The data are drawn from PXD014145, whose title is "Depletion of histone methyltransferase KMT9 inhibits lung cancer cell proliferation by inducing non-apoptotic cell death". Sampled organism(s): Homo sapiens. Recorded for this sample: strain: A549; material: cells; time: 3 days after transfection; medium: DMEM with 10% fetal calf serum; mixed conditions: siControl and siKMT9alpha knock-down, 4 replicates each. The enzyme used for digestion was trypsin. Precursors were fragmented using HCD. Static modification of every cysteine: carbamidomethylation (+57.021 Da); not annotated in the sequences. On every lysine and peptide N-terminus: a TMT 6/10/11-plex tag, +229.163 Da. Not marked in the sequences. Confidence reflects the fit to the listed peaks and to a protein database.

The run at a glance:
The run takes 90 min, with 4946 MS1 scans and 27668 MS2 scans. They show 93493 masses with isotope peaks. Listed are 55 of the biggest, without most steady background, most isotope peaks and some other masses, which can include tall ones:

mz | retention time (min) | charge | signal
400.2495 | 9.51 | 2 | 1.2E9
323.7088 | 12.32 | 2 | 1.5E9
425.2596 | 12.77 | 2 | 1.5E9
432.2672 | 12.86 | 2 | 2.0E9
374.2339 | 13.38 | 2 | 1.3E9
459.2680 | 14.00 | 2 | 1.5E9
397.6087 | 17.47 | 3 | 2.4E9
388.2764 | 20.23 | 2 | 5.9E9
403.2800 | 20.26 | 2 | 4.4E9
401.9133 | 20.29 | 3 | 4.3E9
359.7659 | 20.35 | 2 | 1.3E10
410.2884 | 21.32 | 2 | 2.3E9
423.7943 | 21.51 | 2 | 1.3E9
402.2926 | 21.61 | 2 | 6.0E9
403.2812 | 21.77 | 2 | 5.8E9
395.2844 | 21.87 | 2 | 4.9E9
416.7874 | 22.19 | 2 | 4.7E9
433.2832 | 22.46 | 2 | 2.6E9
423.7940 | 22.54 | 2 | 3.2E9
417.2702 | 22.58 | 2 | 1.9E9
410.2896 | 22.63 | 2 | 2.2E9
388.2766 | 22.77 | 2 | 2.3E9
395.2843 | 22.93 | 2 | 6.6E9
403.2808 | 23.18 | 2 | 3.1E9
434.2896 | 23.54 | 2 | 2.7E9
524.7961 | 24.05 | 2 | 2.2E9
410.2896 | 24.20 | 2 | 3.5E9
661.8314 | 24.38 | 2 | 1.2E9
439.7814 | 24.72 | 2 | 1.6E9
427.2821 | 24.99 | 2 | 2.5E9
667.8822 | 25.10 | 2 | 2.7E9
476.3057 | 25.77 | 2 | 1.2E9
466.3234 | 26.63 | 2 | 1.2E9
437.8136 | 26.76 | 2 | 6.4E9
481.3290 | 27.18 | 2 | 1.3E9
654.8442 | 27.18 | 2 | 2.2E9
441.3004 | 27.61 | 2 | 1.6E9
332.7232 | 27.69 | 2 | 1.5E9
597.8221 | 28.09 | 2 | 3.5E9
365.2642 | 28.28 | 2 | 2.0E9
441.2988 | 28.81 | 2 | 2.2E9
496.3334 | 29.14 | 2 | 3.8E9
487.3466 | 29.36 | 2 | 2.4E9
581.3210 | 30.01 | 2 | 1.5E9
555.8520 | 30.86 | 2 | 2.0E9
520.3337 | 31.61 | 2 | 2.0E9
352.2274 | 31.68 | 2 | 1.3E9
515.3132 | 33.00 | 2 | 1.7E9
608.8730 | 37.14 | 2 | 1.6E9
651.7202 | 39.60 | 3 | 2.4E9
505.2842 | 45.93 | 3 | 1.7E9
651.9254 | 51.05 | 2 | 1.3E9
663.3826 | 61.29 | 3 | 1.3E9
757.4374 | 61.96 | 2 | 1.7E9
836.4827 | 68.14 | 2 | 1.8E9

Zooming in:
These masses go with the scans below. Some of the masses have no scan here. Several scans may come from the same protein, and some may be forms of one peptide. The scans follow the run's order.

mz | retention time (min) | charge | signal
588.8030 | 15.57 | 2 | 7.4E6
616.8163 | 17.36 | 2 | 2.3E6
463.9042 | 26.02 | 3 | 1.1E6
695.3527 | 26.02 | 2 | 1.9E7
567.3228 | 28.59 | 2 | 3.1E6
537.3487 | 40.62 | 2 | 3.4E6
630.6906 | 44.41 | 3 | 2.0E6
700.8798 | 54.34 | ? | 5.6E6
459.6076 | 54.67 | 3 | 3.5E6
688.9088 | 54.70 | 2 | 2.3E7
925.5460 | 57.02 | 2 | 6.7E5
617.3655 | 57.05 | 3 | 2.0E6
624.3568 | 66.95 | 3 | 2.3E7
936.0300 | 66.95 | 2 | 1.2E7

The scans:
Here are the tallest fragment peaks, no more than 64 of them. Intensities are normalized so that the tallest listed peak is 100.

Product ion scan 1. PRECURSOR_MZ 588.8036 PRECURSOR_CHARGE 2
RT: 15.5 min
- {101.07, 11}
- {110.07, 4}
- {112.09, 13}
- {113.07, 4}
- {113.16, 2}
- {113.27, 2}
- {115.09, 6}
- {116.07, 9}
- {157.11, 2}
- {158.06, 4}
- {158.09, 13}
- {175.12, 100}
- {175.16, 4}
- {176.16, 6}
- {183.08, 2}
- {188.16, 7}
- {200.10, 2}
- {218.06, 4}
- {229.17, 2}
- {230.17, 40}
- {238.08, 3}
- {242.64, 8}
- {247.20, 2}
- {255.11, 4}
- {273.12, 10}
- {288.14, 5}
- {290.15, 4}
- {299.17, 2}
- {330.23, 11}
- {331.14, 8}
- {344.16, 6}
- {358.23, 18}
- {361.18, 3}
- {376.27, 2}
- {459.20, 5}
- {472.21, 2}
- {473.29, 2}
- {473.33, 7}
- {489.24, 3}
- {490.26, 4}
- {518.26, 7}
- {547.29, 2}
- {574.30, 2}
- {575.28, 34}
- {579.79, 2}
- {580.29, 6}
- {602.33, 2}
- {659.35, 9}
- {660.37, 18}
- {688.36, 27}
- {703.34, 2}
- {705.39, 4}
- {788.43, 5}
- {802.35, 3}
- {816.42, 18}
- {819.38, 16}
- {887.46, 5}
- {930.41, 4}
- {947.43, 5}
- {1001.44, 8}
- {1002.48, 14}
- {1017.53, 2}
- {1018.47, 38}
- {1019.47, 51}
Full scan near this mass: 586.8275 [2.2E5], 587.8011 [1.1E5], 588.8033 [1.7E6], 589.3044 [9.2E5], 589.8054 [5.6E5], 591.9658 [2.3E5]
Sequence: QCGLQADR (prob. 99%)
Source protein: E3 SUMO-protein ligase NSE2 (NSMCE2, Q96MF7)
Explained peaks: 175.12 -> y1; 290.15 -> y2; 361.18 -> y3; 489.24 -> y4; 602.33 -> y5; 659.35 -> y6; 819.38 -> y7; 358.23 -> b1; 518.26 -> b2; 575.28 -> b3; 688.36 -> b4; 816.42 -> b5; 887.46 -> b6; 1002.48 -> b7; 157.11 -> y1-H2O; 158.09 -> y1-NH3; 273.12 -> y2-NH3; 344.16 -> y3-NH3; 472.21 -> y4-NH3; 802.35 -> y7-NH3; 330.23 -> a1; 490.26 -> a2; 547.29 -> a3; 660.37 -> a4; 788.43 -> a5; 579.79 -> p-H2O 2+; 580.29 -> p-NH3 2+; 200.10 -> internal QA; 218.06 -> internal CG; 299.17 -> internal GLQ; 331.14 -> internal CGL; 459.20 -> internal CGLQ; 101.07 -> imm Q; 112.09 -> imm R-NH3; 230.17 -> whole tag

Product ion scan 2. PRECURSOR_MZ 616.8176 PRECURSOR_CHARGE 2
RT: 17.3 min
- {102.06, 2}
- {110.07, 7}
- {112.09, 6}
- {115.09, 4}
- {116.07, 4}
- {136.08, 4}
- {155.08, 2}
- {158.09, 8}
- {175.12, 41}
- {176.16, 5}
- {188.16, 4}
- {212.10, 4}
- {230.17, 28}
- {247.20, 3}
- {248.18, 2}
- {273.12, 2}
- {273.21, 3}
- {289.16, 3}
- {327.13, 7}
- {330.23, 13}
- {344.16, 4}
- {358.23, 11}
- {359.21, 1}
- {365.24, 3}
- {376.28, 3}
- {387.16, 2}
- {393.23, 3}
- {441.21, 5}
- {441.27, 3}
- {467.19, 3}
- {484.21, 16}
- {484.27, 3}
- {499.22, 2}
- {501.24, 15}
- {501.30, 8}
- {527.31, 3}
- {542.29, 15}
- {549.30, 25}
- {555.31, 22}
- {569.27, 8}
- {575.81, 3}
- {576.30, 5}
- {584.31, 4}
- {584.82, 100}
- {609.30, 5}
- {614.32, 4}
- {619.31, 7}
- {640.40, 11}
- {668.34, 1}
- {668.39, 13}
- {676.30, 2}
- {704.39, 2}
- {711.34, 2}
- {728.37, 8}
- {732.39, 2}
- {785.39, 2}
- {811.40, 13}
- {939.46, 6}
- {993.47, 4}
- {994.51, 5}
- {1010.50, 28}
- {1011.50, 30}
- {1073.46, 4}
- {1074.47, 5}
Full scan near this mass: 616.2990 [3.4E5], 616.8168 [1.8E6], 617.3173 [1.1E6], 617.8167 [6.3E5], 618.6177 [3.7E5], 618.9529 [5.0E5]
Sequence: QM[+15.9949]NIPGGDR (prob. 99%)
Source protein: Testin (TES, Q9UGI8)
Explained peaks: 175.12 -> y1; 501.24 -> y5; 614.32 -> y6; 728.37 -> y7; 358.23 -> b1; 619.31 -> b3; 732.39 -> b4; 158.09 -> y1-NH3; 273.12 -> y2-NH3; 387.16 -> y4-NH3; 484.21 -> y5-NH3; 711.34 -> y7-NH3; 811.40 -> y8-CH4SO; 441.27 -> b2-CH4SO; 555.31 -> b3-CH4SO; 668.39 -> b4-CH4SO; 994.51 -> b8-CH4SO; 330.23 -> a1; 704.39 -> a4; 584.82 -> p-CH4SO 2+; 212.10 -> internal PGG; 327.13 -> internal PGGD; 112.09 -> imm R-NH3; 230.17 -> whole tag

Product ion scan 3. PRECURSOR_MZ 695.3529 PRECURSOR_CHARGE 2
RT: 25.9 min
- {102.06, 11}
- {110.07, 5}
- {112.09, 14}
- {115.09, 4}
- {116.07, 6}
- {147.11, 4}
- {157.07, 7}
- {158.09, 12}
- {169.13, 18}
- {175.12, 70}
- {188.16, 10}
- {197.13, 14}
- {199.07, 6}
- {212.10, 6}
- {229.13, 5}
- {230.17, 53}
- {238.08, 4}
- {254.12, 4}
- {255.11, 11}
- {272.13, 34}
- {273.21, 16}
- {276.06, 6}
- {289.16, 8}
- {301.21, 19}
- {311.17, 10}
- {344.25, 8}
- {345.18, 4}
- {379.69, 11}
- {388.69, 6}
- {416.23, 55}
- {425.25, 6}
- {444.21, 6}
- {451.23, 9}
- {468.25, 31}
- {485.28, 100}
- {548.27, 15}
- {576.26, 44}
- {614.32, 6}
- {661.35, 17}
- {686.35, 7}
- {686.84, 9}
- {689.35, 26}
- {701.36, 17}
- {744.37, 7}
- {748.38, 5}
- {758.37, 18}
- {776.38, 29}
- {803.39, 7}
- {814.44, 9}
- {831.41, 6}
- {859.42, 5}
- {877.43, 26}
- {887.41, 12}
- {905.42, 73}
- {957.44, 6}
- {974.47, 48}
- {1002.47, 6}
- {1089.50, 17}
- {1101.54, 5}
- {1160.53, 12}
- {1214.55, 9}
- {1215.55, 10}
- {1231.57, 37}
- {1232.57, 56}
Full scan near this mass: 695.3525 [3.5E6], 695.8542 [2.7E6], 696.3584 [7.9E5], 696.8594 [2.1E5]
Sequence: ADCISEPVNR (prob. 99%)
Source protein: Glycerol-3-phosphate dehydrogenase, mitochondrial (GPD2, P43304)
Explained peaks: 175.12 -> y1; 289.16 -> y2; 485.28 -> y4; 614.32 -> y5; 701.36 -> y6; 814.44 -> y7; 974.47 -> y8; 1089.50 -> y9; 301.21 -> b1; 416.23 -> b2; 576.26 -> b3; 689.35 -> b4; 776.38 -> b5; 905.42 -> b6; 1002.47 -> b7; 1101.54 -> b8; 158.09 -> y1-NH3; 272.13 -> y2-NH3; 468.25 -> y4-NH3; 957.44 -> y8-NH3; 758.37 -> b5-H2O; 887.41 -> b6-H2O; 273.21 -> a1; 548.27 -> a3; 661.35 -> a4; 748.38 -> a5; 877.43 -> a6; 686.35 -> p-H2O 2+; 686.84 -> p-NH3 2+; 169.13 -> internal PV-CO; 197.13 -> internal PV; 276.06 -> internal DC; 311.17 -> internal PVN; 102.06 -> imm E; 112.09 -> imm R-NH3; 230.17 -> whole tag

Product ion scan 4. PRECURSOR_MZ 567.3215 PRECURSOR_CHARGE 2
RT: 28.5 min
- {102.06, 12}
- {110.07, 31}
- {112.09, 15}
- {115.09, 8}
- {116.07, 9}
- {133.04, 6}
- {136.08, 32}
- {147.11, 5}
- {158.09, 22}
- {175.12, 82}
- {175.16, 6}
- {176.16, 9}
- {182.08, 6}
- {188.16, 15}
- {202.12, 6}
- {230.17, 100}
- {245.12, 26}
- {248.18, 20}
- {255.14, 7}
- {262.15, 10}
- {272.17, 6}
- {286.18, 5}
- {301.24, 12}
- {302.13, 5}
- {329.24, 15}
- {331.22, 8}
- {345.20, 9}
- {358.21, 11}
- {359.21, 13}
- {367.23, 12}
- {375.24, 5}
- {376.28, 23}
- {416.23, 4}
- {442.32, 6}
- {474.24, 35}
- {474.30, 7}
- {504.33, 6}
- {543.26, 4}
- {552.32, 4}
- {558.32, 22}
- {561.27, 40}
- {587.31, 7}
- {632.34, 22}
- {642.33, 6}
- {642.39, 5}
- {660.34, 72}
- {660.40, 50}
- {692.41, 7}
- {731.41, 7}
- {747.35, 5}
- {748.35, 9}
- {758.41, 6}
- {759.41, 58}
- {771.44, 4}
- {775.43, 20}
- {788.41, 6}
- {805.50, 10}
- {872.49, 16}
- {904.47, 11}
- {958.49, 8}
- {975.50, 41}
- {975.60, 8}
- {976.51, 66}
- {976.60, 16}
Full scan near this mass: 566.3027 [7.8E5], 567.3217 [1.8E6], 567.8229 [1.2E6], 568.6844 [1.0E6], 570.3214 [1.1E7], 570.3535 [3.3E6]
Sequence: EDSVVLSR (prob. 99%)
Source protein: Up-regulator of cell proliferation (URGCP, Q8TCY9)
Explained peaks: 175.12 -> y1; 262.15 -> y2; 375.24 -> y3; 474.30 -> y4; 660.40 -> y6; 775.43 -> y7; 359.21 -> b1; 474.24 -> b2; 561.27 -> b3; 660.34 -> b4; 759.41 -> b5; 872.49 -> b6; 158.09 -> y1-NH3; 245.12 -> y2-NH3; 358.21 -> y3-NH3; 642.39 -> y6-H2O; 758.41 -> y7-NH3; 543.26 -> b3-H2O; 642.33 -> b4-H2O; 331.22 -> a1; 632.34 -> a4; 731.41 -> a5; 558.32 -> p-H2O 2+; 286.18 -> internal SVV; 302.13 -> internal DSV; 102.06 -> imm E; 112.09 -> imm R-NH3; 230.17 -> whole tag

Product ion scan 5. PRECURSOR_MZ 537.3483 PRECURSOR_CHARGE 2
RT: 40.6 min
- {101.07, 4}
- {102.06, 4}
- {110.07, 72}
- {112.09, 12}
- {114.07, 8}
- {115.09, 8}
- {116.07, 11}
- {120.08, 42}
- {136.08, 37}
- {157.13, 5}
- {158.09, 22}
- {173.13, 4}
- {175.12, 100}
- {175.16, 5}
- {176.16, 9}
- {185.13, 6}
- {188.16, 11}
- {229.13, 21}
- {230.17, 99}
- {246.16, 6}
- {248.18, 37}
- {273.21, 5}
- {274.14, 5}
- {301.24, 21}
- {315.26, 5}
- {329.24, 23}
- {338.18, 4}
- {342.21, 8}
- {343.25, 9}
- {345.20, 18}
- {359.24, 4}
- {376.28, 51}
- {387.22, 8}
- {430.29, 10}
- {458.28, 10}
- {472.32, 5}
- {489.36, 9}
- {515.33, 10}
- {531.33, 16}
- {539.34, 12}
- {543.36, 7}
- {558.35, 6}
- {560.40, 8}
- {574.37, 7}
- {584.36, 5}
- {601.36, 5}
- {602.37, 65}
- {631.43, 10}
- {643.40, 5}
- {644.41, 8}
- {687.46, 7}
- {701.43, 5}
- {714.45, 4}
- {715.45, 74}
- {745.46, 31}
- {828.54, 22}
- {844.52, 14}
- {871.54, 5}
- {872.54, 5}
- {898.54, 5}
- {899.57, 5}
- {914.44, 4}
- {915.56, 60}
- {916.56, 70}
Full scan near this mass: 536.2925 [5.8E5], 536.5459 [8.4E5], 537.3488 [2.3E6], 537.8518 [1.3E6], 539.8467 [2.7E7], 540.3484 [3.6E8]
Sequence: VTTALLAR (prob. 99%)
Source protein: Spermatogenesis-associated protein 20 (SPATA20, Q8TB22)
Explained peaks: 175.12 -> y1; 246.16 -> y2; 359.24 -> y3; 472.32 -> y4; 543.36 -> y5; 644.41 -> y6; 745.46 -> y7; 329.24 -> b1; 430.29 -> b2; 531.33 -> b3; 602.37 -> b4; 715.45 -> b5; 828.54 -> b6; 899.57 -> b7; 158.09 -> y1-NH3; 229.13 -> y2-NH3; 342.21 -> y3-NH3; 584.36 -> b4-H2O; 301.24 -> a1; 574.37 -> a4; 687.46 -> a5; 274.14 -> internal TTA; 387.22 -> internal TTAL; 112.09 -> imm R-NH3; 230.17 -> whole tag

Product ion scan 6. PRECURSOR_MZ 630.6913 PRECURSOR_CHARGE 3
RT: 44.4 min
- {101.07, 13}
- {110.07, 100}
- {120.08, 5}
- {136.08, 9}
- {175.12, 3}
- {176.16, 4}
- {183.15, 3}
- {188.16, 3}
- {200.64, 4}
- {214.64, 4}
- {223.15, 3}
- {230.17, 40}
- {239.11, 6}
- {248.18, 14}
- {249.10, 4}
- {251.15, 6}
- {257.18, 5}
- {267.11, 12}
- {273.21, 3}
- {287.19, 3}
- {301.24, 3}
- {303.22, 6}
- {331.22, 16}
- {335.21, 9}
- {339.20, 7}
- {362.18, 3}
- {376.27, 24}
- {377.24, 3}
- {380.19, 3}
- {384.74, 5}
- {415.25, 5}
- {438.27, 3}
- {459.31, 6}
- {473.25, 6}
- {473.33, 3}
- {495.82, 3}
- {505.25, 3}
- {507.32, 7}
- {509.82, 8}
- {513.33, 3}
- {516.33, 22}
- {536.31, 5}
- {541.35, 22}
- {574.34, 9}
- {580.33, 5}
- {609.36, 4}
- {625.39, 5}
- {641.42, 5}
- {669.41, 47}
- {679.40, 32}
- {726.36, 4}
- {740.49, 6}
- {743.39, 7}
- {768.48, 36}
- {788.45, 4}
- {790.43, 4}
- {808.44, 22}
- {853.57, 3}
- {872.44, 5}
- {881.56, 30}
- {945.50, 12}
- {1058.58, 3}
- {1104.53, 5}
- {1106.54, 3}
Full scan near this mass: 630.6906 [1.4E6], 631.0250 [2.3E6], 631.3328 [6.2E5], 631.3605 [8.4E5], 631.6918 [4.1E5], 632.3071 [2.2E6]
Sequence: TPIQVLHEYGM[+15.9949]K (prob. 99%)
Source protein: Interferon-inducible double-stranded RNA-dependent protein kinase activator A (PRKRA, O75569)
Explained peaks: 376.27 -> y1; 580.33 -> y3; 743.39 -> y4; 872.44 -> y5; 505.25 -> y6 2+; 331.22 -> b1; 541.35 -> b3; 669.41 -> b4; 768.48 -> b5; 881.56 -> b6; 509.82 -> b7 2+; 574.34 -> b8 2+; 459.31 -> y2-CH4SO; 516.33 -> y3-CH4SO; 679.40 -> y4-CH4SO; 726.36 -> y4-NH3; 808.44 -> y5-CH4SO; 945.50 -> y6-CH4SO; 473.25 -> y6-CH4SO 2+; 1058.58 -> y7-CH4SO; 303.22 -> a1; 641.42 -> a4; 740.49 -> a5; 853.57 -> a6; 609.36 -> p-CH4SO 3+; 223.15 -> internal LH-CO; 239.11 -> internal HE-CO; 249.10 -> internal HE-H2O; 251.15 -> internal LH; 267.11 -> internal HE; 339.20 -> internal PIQ; 362.18 -> internal LHE-H2O; 380.19 -> internal LHE; 438.27 -> internal PIQV; 101.07 -> imm Q; 110.07 -> imm H; 136.08 -> imm Y; 230.17 -> whole tag

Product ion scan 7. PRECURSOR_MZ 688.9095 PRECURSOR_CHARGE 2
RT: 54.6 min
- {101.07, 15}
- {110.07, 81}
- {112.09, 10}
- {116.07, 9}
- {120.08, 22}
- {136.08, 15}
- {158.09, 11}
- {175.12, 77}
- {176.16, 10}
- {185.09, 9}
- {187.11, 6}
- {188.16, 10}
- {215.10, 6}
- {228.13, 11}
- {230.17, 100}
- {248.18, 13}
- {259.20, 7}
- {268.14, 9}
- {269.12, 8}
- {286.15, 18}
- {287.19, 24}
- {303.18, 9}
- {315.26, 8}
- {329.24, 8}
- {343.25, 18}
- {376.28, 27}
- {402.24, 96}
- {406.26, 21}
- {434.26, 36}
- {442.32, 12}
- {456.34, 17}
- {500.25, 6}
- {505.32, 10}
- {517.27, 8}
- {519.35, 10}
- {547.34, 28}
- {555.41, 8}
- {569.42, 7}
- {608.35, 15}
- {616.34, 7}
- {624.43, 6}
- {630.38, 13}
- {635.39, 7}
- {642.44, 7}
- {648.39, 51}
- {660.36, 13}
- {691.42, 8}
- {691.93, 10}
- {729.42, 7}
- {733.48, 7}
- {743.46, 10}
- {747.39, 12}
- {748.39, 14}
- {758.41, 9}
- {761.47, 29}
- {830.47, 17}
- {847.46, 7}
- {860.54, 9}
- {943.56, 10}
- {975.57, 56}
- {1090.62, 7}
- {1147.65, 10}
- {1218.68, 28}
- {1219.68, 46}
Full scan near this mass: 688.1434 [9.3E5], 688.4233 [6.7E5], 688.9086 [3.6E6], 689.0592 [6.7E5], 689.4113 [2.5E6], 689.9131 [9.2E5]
Sequence: GFITIVDVQR (prob. 99%)
Source protein: Glycerol-3-phosphate dehydrogenase, mitochondrial (GPD2, P43304)
Explained peaks: 175.12 -> y1; 303.18 -> y2; 402.24 -> y3; 517.27 -> y4; 616.34 -> y5; 729.42 -> y6; 830.47 -> y7; 943.56 -> y8; 1090.62 -> y9; 287.19 -> b1; 434.26 -> b2; 547.34 -> b3; 648.39 -> b4; 761.47 -> b5; 860.54 -> b6; 975.57 -> b7; 158.09 -> y1-NH3; 286.15 -> y2-NH3; 500.25 -> y4-NH3; 630.38 -> b4-H2O; 743.46 -> b5-H2O; 259.20 -> a1; 406.26 -> a2; 519.35 -> a3; 733.48 -> a5; 187.11 -> internal VD-CO; 215.10 -> internal VD; 228.13 -> internal VQ; 101.07 -> imm Q; 112.09 -> imm R-NH3; 120.08 -> imm F; 230.17 -> whole tag

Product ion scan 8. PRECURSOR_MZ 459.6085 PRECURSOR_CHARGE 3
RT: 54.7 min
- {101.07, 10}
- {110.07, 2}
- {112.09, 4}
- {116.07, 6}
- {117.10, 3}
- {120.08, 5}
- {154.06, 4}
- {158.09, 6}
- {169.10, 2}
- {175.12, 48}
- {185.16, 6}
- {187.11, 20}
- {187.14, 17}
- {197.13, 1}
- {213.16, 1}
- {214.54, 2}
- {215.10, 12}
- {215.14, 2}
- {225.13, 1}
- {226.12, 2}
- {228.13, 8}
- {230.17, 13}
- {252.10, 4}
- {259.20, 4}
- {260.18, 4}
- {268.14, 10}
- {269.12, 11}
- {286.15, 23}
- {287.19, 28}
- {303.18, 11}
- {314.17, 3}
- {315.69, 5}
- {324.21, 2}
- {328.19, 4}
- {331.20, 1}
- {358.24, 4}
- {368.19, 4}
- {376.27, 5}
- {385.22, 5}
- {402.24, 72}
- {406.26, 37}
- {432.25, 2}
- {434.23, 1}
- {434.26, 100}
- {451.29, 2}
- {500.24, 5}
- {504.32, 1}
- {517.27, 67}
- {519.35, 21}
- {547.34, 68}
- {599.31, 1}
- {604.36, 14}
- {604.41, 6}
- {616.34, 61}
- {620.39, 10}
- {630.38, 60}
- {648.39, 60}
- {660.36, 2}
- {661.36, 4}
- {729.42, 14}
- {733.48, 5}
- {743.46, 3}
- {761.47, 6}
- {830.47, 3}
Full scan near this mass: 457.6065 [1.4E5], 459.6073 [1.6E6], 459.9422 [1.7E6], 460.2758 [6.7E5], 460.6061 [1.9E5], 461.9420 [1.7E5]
Same neutral mass as scan 7, in a different charge state and at about the same time. The peaks in common include scan 7's b5, y1, y2, y3, y4, y5, y6 and y7.
Sequence: GFITIVDVQR (prob. 99%)
Source protein: Glycerol-3-phosphate dehydrogenase, mitochondrial (GPD2, P43304)
Explained peaks: 175.12 -> y1; 303.18 -> y2; 402.24 -> y3; 517.27 -> y4; 616.34 -> y5; 729.42 -> y6; 830.47 -> y7; 287.19 -> b1; 434.26 -> b2; 547.34 -> b3; 648.39 -> b4; 761.47 -> b5; 158.09 -> y1-NH3; 286.15 -> y2-NH3; 385.22 -> y3-NH3; 500.24 -> y4-NH3; 599.31 -> y5-NH3; 630.38 -> b4-H2O; 743.46 -> b5-H2O; 259.20 -> a1; 406.26 -> a2; 519.35 -> a3; 620.39 -> a4; 733.48 -> a5; 185.16 -> internal IV-CO; 187.11 -> internal VD-CO; 187.14 -> internal IT-CO; 197.13 -> internal IT-H2O; 213.16 -> internal IV; 215.10 -> internal VD; 215.14 -> internal IT; 228.13 -> internal VQ; 314.17 -> internal VDV; 328.19 -> internal IVD; 101.07 -> imm Q; 112.09 -> imm R-NH3; 120.08 -> imm F; 230.17 -> whole tag

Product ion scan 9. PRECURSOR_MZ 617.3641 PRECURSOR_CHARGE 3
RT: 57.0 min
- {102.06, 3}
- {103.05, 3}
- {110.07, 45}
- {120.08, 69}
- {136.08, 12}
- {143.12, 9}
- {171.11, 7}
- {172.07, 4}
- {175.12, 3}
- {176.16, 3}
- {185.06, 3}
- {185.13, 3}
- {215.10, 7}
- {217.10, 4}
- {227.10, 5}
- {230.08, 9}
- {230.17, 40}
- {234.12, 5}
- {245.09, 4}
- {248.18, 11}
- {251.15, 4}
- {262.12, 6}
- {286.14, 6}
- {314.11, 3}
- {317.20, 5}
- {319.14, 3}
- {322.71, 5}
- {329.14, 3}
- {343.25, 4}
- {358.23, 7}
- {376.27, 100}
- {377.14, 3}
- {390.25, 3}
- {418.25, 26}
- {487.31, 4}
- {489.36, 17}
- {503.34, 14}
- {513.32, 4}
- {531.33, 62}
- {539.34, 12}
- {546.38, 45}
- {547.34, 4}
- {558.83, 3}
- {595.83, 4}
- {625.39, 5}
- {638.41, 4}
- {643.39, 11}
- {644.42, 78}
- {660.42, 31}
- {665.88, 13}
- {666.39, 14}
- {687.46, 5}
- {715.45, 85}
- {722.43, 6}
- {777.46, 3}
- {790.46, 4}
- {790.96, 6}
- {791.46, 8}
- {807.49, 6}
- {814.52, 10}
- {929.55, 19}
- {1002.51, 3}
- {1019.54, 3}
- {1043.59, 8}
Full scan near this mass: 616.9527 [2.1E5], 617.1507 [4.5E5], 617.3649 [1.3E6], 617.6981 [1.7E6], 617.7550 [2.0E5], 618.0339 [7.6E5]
Sequence: STILAVDNFNGIK (prob. 99%)
Source protein: RNA-binding motif protein, X-linked 2 (RBMX2, Q9Y388)
Explained peaks: 376.27 -> y1; 489.36 -> y2; 546.38 -> y3; 660.42 -> y4; 807.49 -> y5; 317.20 -> b1; 418.25 -> b2; 531.33 -> b3; 644.42 -> b4; 715.45 -> b5; 814.52 -> b6; 929.55 -> b7; 1043.59 -> b8; 643.39 -> y4-NH3; 790.46 -> y5-NH3; 1019.54 -> y7-NH3; 513.32 -> b3-H2O; 390.25 -> a2; 503.34 -> a3; 687.46 -> a5; 143.12 -> internal AV-CO; 171.11 -> internal AV; 172.07 -> internal NG; 185.13 -> internal LA; 215.10 -> internal VD; 230.08 -> internal DN; 234.12 -> internal NF-CO; 262.12 -> internal NF; 286.14 -> internal AVD; 319.14 -> internal FNG; 329.14 -> internal VDN; 377.14 -> internal DNF; 120.08 -> imm F; 230.17 -> whole tag

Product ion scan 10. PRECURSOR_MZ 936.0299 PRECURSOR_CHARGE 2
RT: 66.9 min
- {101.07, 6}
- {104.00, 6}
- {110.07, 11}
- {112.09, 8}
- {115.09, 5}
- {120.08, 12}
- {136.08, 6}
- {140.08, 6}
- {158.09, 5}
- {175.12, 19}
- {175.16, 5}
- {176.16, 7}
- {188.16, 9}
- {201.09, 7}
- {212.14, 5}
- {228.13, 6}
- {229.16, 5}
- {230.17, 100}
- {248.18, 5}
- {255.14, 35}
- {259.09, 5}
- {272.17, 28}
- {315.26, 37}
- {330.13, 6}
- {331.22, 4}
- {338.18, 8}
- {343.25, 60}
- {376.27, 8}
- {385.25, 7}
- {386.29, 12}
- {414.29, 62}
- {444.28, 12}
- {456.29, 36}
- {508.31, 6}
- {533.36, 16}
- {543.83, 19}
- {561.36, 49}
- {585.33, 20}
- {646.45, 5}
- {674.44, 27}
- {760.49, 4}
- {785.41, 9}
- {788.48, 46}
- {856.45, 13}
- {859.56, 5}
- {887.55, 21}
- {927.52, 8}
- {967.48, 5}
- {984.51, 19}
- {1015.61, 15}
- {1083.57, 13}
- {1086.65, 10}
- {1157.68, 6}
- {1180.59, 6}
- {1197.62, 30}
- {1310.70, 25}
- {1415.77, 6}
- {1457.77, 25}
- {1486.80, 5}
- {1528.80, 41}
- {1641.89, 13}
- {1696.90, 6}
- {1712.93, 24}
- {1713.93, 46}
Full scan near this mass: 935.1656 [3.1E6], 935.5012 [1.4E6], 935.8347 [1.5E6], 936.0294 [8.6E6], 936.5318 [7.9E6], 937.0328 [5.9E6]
Sequence: LAFLNVQAAEEALPR (prob. 99%)
Source protein: Glycerol-3-phosphate dehydrogenase, mitochondrial (GPD2, P43304)
Explained peaks: 175.12 -> y1; 272.17 -> y2; 385.25 -> y3; 456.29 -> y4; 585.33 -> y5; 785.41 -> y7; 856.45 -> y8; 984.51 -> y9; 1083.57 -> y10; 1197.62 -> y11; 1310.70 -> y12; 1457.77 -> y13; 1528.80 -> y14; 343.25 -> b1; 414.29 -> b2; 561.36 -> b3; 674.44 -> b4; 788.48 -> b5; 887.55 -> b6; 1015.61 -> b7; 1086.65 -> b8; 1157.68 -> b9; 1415.77 -> b11; 1486.80 -> b12; 158.09 -> y1-NH3; 255.14 -> y2-NH3; 967.48 -> y9-NH3; 1180.59 -> y11-NH3; 315.26 -> a1; 386.29 -> a2; 533.36 -> a3; 646.45 -> a4; 760.49 -> a5; 859.56 -> a6; 927.52 -> p-NH3 2+; 201.09 -> internal AE; 228.13 -> internal LN; 259.09 -> internal EE; 330.13 -> internal AEE; 101.07 -> imm Q; 112.09 -> imm R-NH3; 120.08 -> imm F; 230.17 -> whole tag

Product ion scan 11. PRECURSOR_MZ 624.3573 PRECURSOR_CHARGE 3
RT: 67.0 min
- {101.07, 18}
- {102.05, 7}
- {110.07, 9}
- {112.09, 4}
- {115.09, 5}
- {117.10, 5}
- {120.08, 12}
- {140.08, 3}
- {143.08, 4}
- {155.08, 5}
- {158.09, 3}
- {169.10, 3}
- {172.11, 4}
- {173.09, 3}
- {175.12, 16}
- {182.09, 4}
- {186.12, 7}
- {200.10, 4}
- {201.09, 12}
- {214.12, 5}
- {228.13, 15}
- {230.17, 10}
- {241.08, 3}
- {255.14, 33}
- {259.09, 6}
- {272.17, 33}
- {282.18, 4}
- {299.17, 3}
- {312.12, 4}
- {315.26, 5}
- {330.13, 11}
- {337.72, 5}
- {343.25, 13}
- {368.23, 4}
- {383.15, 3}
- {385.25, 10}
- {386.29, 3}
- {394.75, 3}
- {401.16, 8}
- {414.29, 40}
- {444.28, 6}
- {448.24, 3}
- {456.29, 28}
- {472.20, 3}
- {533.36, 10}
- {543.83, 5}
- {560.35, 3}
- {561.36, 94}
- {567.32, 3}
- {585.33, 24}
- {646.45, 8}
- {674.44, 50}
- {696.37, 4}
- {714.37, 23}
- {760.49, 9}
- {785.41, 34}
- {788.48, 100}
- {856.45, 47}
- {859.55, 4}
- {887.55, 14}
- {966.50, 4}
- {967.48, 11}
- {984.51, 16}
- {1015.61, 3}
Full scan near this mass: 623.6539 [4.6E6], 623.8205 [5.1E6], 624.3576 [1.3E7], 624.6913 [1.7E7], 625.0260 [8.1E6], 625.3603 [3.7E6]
Same neutral mass as scan 10, in a different charge state and at about the same time. The peaks in common include scan 10's y1, y2, y3, y4, y5, y7, y8 and y9.
Sequence: LAFLNVQAAEEALPR (prob. 99%)
Source protein: Glycerol-3-phosphate dehydrogenase, mitochondrial (GPD2, P43304)
Explained peaks: 175.12 -> y1; 272.17 -> y2; 385.25 -> y3; 456.29 -> y4; 585.33 -> y5; 714.37 -> y6; 785.41 -> y7; 856.45 -> y8; 984.51 -> y9; 343.25 -> b1; 414.29 -> b2; 561.36 -> b3; 674.44 -> b4; 788.48 -> b5; 887.55 -> b6; 1015.61 -> b7; 158.09 -> y1-NH3; 255.14 -> y2-NH3; 368.23 -> y3-NH3; 567.32 -> y5-H2O; 696.37 -> y6-H2O; 966.50 -> y9-H2O; 967.48 -> y9-NH3; 315.26 -> a1; 386.29 -> a2; 533.36 -> a3; 646.45 -> a4; 760.49 -> a5; 859.55 -> a6; 115.09 -> internal AA-CO; 143.08 -> internal AA; 172.11 -> internal QA-CO; 173.09 -> internal AE-CO; 186.12 -> internal NV-CO; 200.10 -> internal QA; 201.09 -> internal AE; 214.12 -> internal NV; 228.13 -> internal LN; 241.08 -> internal EE-H2O; 259.09 -> internal EE; 282.18 -> internal ALP; 299.17 -> internal VQA; 312.12 -> internal AEE-H2O; 330.13 -> internal AEE; 401.16 -> internal AAEE; 101.07 -> imm Q; 102.05 -> imm E; 112.09 -> imm R-NH3; 120.08 -> imm F; 230.17 -> whole tag

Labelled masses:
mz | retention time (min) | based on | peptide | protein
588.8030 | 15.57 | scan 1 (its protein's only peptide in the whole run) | QCGLQADR | NSMCE2 (rests on one peptide)
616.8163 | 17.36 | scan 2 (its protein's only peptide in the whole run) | QM[+15.9949]NIPGGDR | TES (rests on one peptide)
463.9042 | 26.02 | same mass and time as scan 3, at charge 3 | ADCISEPVNR | GPD2
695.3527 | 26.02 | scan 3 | ADCISEPVNR | GPD2
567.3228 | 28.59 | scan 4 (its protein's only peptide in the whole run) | EDSVVLSR | URGCP (rests on one peptide)
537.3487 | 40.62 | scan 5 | VTTALLAR | SPATA20
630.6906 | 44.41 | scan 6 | TPIQVLHEYGM[+15.9949]K | PRKRA
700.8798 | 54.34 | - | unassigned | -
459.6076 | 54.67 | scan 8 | GFITIVDVQR | GPD2
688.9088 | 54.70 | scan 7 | GFITIVDVQR | GPD2
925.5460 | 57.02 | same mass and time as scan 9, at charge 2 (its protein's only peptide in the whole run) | STILAVDNFNGIK | RBMX2 (rests on one peptide)
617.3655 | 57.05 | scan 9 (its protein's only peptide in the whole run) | STILAVDNFNGIK | RBMX2 (rests on one peptide)
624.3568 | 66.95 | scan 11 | LAFLNVQAAEEALPR | GPD2
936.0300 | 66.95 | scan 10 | LAFLNVQAAEEALPR | GPD2

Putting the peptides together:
- Scans 3, 7, 8, 10 and 11: 3 peptides of Glycerol-3-phosphate dehydrogenase, mitochondrial (GPD2, P43304). These scans cover residues 43-52, 558-572 and 641-650 of its 727 residues.